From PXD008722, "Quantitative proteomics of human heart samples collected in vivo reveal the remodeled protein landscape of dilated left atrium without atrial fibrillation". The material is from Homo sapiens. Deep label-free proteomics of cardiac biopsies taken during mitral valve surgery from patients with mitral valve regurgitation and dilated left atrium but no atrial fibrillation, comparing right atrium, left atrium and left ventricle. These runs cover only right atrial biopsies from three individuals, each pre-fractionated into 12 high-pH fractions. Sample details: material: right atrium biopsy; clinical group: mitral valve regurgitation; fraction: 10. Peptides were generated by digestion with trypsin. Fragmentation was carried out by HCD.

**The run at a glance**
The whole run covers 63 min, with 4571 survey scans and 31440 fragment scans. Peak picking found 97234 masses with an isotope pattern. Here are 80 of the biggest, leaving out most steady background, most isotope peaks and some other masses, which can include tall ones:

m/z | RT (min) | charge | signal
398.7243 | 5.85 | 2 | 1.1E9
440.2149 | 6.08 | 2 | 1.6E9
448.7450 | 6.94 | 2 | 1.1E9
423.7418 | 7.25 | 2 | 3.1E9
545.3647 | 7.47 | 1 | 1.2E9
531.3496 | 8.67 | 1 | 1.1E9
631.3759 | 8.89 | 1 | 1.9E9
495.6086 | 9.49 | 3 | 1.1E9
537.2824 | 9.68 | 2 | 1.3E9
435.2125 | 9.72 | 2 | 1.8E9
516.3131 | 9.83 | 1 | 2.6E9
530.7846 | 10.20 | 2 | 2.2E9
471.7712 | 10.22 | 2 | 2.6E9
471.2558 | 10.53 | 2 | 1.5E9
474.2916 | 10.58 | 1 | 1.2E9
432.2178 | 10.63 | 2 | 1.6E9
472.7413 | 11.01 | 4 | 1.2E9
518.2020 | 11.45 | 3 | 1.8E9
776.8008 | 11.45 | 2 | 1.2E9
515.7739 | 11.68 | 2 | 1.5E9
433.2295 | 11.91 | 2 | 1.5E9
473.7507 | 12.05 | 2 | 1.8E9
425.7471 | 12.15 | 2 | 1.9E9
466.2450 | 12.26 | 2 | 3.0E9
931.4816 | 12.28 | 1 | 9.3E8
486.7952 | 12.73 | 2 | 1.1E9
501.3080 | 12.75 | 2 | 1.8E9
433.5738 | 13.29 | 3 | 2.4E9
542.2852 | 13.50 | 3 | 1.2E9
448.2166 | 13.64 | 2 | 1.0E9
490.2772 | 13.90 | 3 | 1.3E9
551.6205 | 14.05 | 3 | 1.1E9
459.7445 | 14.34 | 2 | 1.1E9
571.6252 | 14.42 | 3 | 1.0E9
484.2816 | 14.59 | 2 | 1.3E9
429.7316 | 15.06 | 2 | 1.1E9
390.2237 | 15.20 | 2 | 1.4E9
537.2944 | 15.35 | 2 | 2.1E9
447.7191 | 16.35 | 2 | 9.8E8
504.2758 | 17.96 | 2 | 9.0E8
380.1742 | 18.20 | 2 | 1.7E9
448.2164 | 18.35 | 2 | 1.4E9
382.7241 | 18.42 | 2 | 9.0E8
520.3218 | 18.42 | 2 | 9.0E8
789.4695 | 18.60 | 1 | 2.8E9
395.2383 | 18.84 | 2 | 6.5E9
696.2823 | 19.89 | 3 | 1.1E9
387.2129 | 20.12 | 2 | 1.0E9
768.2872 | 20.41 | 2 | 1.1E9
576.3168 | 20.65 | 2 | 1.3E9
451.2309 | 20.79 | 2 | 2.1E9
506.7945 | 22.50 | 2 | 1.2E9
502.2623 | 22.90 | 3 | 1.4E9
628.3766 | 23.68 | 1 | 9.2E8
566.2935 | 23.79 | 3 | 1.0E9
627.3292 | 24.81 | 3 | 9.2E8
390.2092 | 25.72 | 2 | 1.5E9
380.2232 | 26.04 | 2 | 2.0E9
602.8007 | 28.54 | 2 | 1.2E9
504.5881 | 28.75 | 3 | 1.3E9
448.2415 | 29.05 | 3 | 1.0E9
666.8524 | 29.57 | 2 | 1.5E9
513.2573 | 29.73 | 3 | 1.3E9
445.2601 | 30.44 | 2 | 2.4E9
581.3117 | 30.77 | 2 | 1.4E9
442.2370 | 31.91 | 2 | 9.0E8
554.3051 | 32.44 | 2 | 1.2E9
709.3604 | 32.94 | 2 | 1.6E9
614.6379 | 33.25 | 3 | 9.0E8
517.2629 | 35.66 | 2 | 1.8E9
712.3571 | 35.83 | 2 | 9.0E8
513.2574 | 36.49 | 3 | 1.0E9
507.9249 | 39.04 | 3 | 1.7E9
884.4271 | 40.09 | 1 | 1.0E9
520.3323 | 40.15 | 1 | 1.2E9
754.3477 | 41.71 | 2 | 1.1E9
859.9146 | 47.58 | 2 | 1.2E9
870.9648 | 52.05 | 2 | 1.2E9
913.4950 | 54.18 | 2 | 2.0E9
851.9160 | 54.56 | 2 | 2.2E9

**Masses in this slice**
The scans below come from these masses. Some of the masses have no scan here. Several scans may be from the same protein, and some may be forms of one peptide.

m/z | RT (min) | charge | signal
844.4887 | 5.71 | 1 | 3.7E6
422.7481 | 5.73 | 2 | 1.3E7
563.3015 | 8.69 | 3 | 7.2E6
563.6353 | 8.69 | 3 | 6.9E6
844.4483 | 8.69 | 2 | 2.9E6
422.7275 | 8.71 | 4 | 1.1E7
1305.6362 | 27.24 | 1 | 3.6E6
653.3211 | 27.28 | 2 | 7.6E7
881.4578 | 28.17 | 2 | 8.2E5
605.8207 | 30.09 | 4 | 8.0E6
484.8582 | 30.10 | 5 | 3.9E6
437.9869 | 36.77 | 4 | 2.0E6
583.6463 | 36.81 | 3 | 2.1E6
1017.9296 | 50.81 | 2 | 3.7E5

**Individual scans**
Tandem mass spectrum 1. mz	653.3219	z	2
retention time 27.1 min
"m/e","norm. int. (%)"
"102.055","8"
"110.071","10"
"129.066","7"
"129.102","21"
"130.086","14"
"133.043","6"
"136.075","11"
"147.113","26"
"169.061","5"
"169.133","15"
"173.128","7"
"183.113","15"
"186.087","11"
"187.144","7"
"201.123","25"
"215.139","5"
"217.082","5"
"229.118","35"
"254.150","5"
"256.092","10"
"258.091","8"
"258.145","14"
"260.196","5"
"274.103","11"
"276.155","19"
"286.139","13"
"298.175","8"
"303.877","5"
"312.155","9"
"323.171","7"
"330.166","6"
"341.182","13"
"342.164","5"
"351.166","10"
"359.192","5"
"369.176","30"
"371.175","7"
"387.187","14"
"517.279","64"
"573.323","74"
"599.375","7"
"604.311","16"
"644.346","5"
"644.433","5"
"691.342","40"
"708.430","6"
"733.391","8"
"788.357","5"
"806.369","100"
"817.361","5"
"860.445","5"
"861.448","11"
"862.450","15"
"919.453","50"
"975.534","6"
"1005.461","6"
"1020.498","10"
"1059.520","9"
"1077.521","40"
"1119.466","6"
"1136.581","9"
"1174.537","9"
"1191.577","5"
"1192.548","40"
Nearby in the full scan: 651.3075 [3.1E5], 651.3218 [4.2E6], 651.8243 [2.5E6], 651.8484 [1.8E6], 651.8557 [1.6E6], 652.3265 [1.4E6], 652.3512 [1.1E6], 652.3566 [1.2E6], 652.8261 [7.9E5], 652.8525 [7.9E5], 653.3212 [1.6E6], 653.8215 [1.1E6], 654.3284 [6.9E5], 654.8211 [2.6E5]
Ion assignments: 129.102 y1-H2O | 130.086 y1-NH3 | 133.043 Imm-C(cam) | 147.113 y1 | 187.144 internal TI-CO | 201.123 a2 | 215.139 internal TI | 229.118 b2 | 256.092 internal DGT-H2O | 258.091 internal PC(cam) | 258.145 a3 | 260.196 y2 | 274.103 internal DGT | 286.139 b3 | 312.155 internal TID-H2O | 330.166 internal TID | 359.192 a4 | 369.176 b4-H2O | 371.175 internal PC(cam)L | 387.187 b4 | 517.279 y4 | 604.311 y5 | 691.342 y6 | 788.357 y7-H2O | 806.369 y7 | 919.453 y8 | 1020.498 y9 | 1059.520 y10-H2O | 1077.521 y10 | 1174.537 y11-H2O | 1192.548 y11
Putative peptide: IDGTIDSSPC(cam)LK
Estimated probability: 99%
Protein: Ryanodine receptor 2 (RYR2, Q92736)

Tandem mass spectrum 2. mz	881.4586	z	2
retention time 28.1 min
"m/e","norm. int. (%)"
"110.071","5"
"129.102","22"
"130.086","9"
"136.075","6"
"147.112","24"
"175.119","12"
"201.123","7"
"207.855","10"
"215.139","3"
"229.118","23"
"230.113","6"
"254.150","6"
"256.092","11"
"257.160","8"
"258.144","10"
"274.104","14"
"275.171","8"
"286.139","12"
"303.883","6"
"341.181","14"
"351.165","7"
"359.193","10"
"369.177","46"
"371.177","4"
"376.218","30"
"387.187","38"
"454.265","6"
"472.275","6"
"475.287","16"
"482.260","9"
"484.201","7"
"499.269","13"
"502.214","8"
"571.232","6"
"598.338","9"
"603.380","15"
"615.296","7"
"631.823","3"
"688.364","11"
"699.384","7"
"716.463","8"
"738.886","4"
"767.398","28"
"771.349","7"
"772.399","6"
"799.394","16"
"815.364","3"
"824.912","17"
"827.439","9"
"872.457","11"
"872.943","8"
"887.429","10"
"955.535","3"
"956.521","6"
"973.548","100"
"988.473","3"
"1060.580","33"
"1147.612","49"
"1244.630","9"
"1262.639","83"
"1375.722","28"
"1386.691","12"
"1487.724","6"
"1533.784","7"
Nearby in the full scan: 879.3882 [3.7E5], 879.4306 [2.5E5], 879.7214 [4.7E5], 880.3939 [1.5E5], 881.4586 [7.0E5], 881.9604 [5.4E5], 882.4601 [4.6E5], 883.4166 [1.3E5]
Relative to scan 1, this peptide measures about 456.27 Da heavier. The peaks in common include that scan's b2, b3, b4 and y1. Moved by the same mass: scan 1's y2 to 716.463 (y6 here), y4 to 973.548 (y8 here), y5 to 1060.580 (y9 here), y6 to 1147.612 (y10 here), y7 to 1262.639 (y11 here).
Ion assignments: 129.102 y1-H2O | 130.086 y1-NH3 | 147.112 y1 | 201.123 a2 | 215.139 internal TI | 229.118 b2 | 230.113 internal TQ | 256.092 internal DGT-H2O | 257.160 y2-H2O | 258.144 a3 | 274.104 internal DGT | 275.171 y2 | 286.139 b3 | 359.193 y3-NH3 | 369.177 b4-H2O | 371.177 internal PC(cam)L | 376.218 y3 | 387.187 b4 | 475.287 y4 | 482.260 b5-H2O | 499.269 internal PC(cam)LK | 598.338 internal PC(cam)LKV | 603.380 y5 | 615.296 b6 | 631.823 y11++ | 688.364 y12++ | 699.384 internal PC(cam)LKVT | 716.463 y6 | 738.886 y13++ | 767.398 y14++ | 771.349 b8-H2O | 799.394 b15-H2O++ | 824.912 y15++ | 872.457 prec-H2O++ | 872.943 prec-NH3++ | 955.535 y8-H2O | 956.521 y8-NH3 | 973.548 y8 | 1060.580 y9 | 1147.612 y10 | 1244.630 y11-H2O | 1262.639 y11 | 1375.722 y12 | 1386.691 b13 | 1533.784 y14
Putative peptide: IDGTIDSSPC(cam)LKVTQK
Estimated probability: 99%
Protein: Ryanodine receptor 2 (RYR2, Q92736)

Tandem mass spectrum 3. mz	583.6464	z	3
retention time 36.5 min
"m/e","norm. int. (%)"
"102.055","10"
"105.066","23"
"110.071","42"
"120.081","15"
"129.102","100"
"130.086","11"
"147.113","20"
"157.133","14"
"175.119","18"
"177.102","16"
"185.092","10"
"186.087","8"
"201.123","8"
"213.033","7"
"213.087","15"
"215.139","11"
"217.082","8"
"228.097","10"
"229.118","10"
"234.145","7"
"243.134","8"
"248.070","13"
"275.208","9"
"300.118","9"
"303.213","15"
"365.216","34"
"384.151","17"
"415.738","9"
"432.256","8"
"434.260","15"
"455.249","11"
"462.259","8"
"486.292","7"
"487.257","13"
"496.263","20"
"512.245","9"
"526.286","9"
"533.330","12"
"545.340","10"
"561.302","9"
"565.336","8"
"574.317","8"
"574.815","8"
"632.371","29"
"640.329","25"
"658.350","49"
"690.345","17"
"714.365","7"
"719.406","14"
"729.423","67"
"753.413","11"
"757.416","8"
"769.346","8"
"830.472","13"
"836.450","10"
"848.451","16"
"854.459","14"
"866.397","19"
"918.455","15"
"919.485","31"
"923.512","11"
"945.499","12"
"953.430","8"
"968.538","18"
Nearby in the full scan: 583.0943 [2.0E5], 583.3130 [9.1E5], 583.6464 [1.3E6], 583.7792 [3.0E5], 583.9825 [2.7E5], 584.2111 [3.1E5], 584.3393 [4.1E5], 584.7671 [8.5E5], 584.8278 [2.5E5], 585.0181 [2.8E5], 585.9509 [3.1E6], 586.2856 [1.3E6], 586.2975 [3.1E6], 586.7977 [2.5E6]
Ion assignments: 102.055 Imm-E | 120.081 Imm-F | 175.119 y1 | 177.102 a2 | 303.213 y2 | 365.216 y6++ | 415.738 y7++ | 432.256 y3 | 545.340 y4 | 561.302 b5 | 632.371 y5 | 690.345 b6 | 729.423 y6 | 830.472 y7 | 918.455 b8 | 945.499 y8
Putative peptide: GFKDLELDTPSIEKR at M+1
Estimated probability: 99%
Protein: Ryanodine receptor 2 (RYR2, Q92736)

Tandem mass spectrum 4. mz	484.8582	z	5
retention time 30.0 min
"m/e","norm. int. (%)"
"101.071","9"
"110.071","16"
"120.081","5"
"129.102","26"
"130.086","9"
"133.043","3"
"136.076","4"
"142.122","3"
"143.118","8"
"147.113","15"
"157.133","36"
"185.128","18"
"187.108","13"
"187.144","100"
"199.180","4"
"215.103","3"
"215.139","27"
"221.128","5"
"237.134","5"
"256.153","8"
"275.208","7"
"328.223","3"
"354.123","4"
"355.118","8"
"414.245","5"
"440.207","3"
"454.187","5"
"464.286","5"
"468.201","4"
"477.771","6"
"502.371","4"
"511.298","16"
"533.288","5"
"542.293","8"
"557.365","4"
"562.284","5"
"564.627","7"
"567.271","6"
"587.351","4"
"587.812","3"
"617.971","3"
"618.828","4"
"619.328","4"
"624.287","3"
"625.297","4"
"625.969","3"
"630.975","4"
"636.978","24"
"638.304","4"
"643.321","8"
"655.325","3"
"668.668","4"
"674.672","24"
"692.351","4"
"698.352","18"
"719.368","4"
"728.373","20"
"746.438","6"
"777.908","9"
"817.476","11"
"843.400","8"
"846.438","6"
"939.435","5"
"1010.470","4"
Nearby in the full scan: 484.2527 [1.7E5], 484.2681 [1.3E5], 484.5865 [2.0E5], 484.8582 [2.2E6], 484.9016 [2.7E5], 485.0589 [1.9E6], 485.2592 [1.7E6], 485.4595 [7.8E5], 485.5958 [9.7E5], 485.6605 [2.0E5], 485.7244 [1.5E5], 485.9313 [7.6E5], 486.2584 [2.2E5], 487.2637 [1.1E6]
Ion assignments: 110.071 Imm-H | 129.102 y1-H2O | 130.086 y1-NH3 | 133.043 Imm-C(cam) | 147.113 y1 | 157.133 internal LA-CO | 185.128 internal LA | 187.144 a2 | 215.139 b2 | 237.134 internal HV | 275.208 y2 | 328.223 b3 | 355.118 internal GC(cam)H | 454.187 internal GC(cam)HV | 468.201 internal LGC(cam)H | 477.771 y8++ | 502.371 y4 | 533.288 y9-H2O++ | 542.293 y9++ | 564.627 y15+++ | 617.971 y16+++ | 636.978 y17+++ | 643.321 y11++ | 674.672 y18+++ | 698.352 y19+++ | 719.368 y13-H2O++ | 728.373 y13++ | 746.438 y6 | 777.908 y14++ | 817.476 y7 | 846.438 y15++
Putative peptide: TLLALGC(cam)HVGISDEHAEDKVKK
Estimated probability: 99%
Protein: Ryanodine receptor 2 (RYR2, Q92736)

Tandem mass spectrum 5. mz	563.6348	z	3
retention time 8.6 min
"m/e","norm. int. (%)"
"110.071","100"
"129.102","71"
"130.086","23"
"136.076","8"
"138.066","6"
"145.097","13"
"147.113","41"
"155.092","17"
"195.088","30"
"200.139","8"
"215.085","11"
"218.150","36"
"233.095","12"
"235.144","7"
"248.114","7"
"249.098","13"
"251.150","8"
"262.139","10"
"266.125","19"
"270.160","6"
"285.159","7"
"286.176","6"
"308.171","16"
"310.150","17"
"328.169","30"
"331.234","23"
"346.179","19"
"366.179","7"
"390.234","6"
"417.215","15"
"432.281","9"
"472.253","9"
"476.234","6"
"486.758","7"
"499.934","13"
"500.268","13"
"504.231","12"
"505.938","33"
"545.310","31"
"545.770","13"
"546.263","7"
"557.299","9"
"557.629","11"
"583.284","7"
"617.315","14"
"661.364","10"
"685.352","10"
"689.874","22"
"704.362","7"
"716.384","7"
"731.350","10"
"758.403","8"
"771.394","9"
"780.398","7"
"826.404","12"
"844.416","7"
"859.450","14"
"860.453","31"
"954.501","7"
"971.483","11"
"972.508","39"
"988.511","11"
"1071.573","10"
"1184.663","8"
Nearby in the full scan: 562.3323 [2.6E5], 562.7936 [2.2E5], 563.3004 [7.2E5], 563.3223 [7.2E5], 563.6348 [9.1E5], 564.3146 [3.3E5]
Ion assignments: 110.071 Imm-H | 129.102 y1-H2O | 130.086 y1-NH3 | 145.097 a2 | 147.113 y1 | 262.139 y2 | 266.125 internal AHG | 308.171 internal GHL | 310.150 b3 | 390.234 y3 | 476.234 a5 | 486.758 y8++ | 504.231 b5 | 505.938 y13+++ | 557.299 prec-H2O+++ | 557.629 prec-NH3+++ | 583.284 internal PDRVD | 617.315 b6 | 661.364 y11++ | 689.874 y12++ | 716.384 b7 | 758.403 y13++ | 771.394 b14++ | 954.501 y8-H2O | 972.508 y8 | 1071.573 y9 | 1184.663 y10
Putative peptide: TAHGHLVPDRVDKDK at M+1
Estimated probability: 99%
Protein: Ryanodine receptor 2 (RYR2, Q92736)

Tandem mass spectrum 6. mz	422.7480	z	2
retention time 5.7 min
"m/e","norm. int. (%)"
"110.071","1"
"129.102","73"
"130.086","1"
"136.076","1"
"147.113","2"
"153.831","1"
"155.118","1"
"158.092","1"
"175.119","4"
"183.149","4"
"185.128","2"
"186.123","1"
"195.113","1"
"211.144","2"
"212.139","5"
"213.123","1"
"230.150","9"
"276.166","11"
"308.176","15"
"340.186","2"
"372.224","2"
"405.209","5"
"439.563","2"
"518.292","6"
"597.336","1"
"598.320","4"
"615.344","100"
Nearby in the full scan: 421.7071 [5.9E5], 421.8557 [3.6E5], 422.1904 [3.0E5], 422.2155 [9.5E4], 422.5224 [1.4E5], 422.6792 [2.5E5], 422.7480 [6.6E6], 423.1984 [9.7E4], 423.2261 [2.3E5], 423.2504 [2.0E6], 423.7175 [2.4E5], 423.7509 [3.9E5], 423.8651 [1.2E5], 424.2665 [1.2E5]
Ion assignments: 158.092 y1-NH3 | 175.119 y1 | 183.149 internal PL-CO | 211.144 internal PL | 212.139 b2-H2O | 213.123 b2-NH3 | 230.150 b2 | 276.166 y2 | 308.176 y5++ | 340.186 internal PLE | 372.224 y6++ | 405.209 y3 | 518.292 y4 | 597.336 y5-H2O | 598.320 y5-NH3 | 615.344 y5
Putative peptide: TKPLETR
Estimated probability: 99%
Protein: 3-ketodihydrosphingosine reductase (KDSR, Q06136)

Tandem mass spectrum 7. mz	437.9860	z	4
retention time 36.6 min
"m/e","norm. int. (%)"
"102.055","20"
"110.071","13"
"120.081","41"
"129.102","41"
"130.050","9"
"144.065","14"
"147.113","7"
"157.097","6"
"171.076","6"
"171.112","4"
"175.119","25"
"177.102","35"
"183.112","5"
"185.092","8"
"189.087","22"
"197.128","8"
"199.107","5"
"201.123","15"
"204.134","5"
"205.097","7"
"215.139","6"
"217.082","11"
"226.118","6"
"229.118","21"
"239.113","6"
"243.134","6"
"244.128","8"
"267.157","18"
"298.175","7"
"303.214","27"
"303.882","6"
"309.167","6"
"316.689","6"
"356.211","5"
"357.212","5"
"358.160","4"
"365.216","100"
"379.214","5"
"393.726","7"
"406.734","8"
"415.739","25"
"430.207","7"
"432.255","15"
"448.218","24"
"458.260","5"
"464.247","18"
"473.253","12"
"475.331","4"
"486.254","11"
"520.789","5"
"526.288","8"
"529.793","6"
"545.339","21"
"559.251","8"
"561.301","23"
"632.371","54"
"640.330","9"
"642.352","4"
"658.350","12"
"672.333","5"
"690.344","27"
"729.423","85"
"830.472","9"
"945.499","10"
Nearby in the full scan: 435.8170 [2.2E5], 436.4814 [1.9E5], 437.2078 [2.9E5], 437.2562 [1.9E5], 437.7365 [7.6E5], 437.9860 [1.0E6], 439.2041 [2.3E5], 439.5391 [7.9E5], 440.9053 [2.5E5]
Ion assignments: 102.055 Imm-E | 120.081 Imm-F | 157.097 internal PS-CO | 171.112 internal TP-CO | 175.119 y1 | 177.102 a2 | 183.112 internal SI-H2O | 185.092 internal PS | 189.087 internal DT-CO | 199.107 internal TP | 201.123 internal SI | 205.097 b2 | 215.139 internal LE-CO | 217.082 internal DT | 229.118 internal DL | 243.134 internal LE | 244.128 internal KD | 298.175 internal PSI | 303.214 y2 | 316.689 y5++ | 356.211 y6-H2O++ | 357.212 internal KDL | 358.160 internal DLE | 365.216 y6++ | 406.734 y7-H2O++ | 415.739 y7++ | 430.207 b4-H2O | 432.255 y3 | 448.218 b4 | 458.260 internal SIEK | 464.247 y8-H2O++ | 473.253 y8++ | 486.254 internal KDLE | 520.789 y9-H2O++ | 529.793 y9++ | 545.339 y4 | 561.301 b5 | 632.371 y5 | 672.333 b6-H2O | 690.344 b6 | 729.423 y6 | 830.472 y7 | 945.499 y8
Putative peptide: GFKDLELDTPSIEKR at M+1
Estimated probability: 99%
Protein: Ryanodine receptor 2 (RYR2, Q92736)

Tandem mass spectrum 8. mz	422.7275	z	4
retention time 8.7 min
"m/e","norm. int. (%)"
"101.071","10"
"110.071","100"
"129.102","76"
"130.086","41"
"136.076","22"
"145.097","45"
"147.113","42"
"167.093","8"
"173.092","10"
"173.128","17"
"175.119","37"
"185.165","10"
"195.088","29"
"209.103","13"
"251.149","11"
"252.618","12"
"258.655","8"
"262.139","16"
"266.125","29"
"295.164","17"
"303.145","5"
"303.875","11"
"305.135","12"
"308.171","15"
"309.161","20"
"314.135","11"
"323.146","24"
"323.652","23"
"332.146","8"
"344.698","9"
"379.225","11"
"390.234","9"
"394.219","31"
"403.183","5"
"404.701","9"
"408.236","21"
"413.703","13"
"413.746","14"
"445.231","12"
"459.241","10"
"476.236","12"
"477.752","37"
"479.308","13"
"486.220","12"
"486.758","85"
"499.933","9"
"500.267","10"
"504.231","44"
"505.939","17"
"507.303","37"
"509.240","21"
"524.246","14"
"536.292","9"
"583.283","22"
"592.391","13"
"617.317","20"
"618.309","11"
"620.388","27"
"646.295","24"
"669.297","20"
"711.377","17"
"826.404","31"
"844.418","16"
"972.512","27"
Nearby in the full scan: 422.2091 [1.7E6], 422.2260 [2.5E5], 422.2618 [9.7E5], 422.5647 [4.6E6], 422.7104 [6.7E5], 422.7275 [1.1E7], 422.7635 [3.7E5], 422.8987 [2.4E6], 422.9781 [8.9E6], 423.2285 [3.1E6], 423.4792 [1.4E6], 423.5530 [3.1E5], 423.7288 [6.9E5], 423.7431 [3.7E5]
Ion assignments: 110.071 Imm-H | 129.102 y1-H2O | 130.086 y1-NH3 | 145.097 a2 | 147.113 y1 | 173.092 b2 | 252.618 b5++ | 262.139 y2 | 266.125 internal AHG | 308.171 internal GHL | 309.161 b6++ | 332.146 internal HGH | 390.234 y3 | 403.183 internal AHGH | 445.231 internal HGHL | 476.236 a5 | 477.752 y8-H2O++ | 486.220 b5-H2O | 486.758 y8++ | 504.231 b5 | 505.939 y13+++ | 536.292 y9++ | 583.283 internal PDRVD | 617.317 b6 | 711.377 internal PDRVDK | 972.512 y8
Putative peptide: TAHGHLVPDRVDKDK
Estimated probability: 99%
Protein: Ryanodine receptor 2 (RYR2, Q92736)
Probably mixed in: RPPGVLHC(cam)TTK [z=3] - 408.236 b4 | 507.303 b5 | 509.240 y4 | 620.388 b6 | 646.295 y5

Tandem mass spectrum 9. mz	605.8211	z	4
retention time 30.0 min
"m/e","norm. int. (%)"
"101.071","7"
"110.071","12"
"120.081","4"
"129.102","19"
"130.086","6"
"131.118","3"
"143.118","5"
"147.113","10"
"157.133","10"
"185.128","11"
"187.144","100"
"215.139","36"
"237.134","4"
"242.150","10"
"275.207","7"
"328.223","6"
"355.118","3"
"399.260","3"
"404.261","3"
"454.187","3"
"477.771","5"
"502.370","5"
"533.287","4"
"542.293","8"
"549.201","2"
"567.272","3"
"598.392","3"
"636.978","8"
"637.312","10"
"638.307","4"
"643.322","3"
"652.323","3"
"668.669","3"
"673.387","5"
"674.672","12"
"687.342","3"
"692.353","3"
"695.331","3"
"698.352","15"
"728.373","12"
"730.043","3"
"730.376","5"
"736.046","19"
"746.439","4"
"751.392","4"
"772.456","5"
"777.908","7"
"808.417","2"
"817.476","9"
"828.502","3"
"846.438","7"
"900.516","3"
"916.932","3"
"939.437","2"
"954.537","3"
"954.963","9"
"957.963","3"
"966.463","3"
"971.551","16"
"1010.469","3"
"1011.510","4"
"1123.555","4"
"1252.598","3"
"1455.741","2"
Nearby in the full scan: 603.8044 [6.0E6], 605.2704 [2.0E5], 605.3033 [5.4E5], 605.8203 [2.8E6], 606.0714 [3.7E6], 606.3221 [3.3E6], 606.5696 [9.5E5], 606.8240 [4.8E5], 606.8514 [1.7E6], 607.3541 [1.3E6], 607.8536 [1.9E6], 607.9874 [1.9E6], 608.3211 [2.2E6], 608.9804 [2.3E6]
Same neutral mass as scan 4, at another charge and at about the same time. Recurring here: scan 4's y9++, y11++, y13++, y14++, y15++, y17+++, y18+++ and y19+++.
Ion assignments: 110.071 Imm-H | 129.102 y1-H2O | 130.086 y1-NH3 | 147.113 y1 | 157.133 internal LA-CO | 185.128 internal LA | 187.144 a2 | 215.139 b2 | 237.134 internal HV | 242.150 internal ALG | 275.207 y2 | 328.223 b3 | 355.118 internal GC(cam)H | 399.260 b4 | 454.187 internal GC(cam)HV | 477.771 y8++ | 502.370 y4 | 533.287 y9-H2O++ | 542.293 y9++ | 636.978 y17+++ | 637.312 y17+++ M+1 | 643.322 y11++ | 674.672 y18+++ | 698.352 y19+++ | 728.373 y13++ | 736.046 y20+++ | 746.439 y6 | 777.908 y14++ | 817.476 y7 | 846.438 y15++ | 954.537 y8 | 954.963 y17++ | 1011.510 y18++ | 1455.741 y13
Putative peptide: TLLALGC(cam)HVGISDEHAEDKVKK
Estimated probability: 99%
Protein: Ryanodine receptor 2 (RYR2, Q92736)

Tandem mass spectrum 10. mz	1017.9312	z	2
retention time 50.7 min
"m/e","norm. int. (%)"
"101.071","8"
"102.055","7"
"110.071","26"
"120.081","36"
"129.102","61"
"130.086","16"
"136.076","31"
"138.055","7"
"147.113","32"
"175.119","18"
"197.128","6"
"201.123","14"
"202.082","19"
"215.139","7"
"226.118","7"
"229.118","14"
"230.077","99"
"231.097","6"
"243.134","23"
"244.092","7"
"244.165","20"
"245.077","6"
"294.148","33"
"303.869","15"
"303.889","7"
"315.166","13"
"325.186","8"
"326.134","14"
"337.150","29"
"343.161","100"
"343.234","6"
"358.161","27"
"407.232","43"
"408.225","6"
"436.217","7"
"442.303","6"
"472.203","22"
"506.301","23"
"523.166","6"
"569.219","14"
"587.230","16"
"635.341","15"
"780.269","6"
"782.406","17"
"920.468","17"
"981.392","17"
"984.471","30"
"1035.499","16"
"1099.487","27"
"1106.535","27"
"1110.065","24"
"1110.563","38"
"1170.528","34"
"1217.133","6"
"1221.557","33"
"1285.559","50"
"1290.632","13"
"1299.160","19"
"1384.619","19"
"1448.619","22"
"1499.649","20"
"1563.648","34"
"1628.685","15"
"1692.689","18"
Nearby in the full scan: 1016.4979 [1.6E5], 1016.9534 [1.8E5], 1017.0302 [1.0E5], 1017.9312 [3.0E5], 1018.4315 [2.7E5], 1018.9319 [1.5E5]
Ion assignments: 102.055 Imm-E | 120.081 Imm-F | 129.102 y1-H2O | 130.086 y1-NH3 | 136.076 Imm-Y | 147.113 y1 | 201.123 internal DL-CO | 202.082 a2 | 215.139 internal LE-CO | 229.118 internal DL | 230.077 b2 | 243.134 internal LE | 245.077 internal ED | 294.148 y2 | 315.166 a3 | 326.134 b3-NH3 | 343.161 b3 | 343.234 y3-CH4SO | 358.161 internal DLE | 407.232 y3 | 442.303 y4-CH4SO | 472.203 b4 | 506.301 y4 | 523.166 internal EDYD | 569.219 b5-H2O | 587.230 b5 | 635.341 y5 | 782.406 y6 | 920.468 y8-CH4SO | 984.471 y8 | 1035.499 y9-CH4SO | 1099.487 y9 | 1106.535 y10-CH4SO | 1170.528 y10 | 1221.557 y11-CH4SO | 1285.559 y11 | 1384.619 y12-CH4SO | 1448.619 y12 | 1499.649 y13-CH4SO | 1563.648 y13 | 1628.685 y14-CH4SO | 1692.689 y14
Putative peptide: NDLEDYDADSDFEVLM(ox)K
Estimated probability: 99%
Protein: Ryanodine receptor 2 (RYR2, Q92736)

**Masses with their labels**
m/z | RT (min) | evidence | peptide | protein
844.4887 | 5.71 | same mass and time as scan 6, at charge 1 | TKPLETR | KDSR
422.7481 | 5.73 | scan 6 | TKPLETR | KDSR
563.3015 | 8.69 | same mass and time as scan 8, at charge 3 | TAHGHLVPDRVDKDK | RYR2
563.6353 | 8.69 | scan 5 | TAHGHLVPDRVDKDK at M+1 | RYR2
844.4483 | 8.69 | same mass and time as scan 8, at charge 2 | TAHGHLVPDRVDKDK | RYR2
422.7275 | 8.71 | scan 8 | TAHGHLVPDRVDKDK | RYR2
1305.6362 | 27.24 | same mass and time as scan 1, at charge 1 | IDGTIDSSPC(cam)LK | RYR2
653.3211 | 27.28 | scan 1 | IDGTIDSSPC(cam)LK | RYR2
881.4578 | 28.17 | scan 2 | IDGTIDSSPC(cam)LKVTQK | RYR2
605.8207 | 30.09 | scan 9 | TLLALGC(cam)HVGISDEHAEDKVKK | RYR2
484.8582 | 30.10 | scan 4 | TLLALGC(cam)HVGISDEHAEDKVKK | RYR2
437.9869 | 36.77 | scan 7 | GFKDLELDTPSIEKR at M+1 | RYR2
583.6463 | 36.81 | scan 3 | GFKDLELDTPSIEKR at M+1 | RYR2
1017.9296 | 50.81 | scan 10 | NDLEDYDADSDFEVLM(ox)K | RYR2

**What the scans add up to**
- Scans 1, 2, 3, 4, 5, 7, 8, 9 and 10: 6 peptides of Ryanodine receptor 2 (RYR2, Q92736). These scans cover residues 942-963, 1273-1288, 1332-1363 and 2906-2920 of its 4967 residues.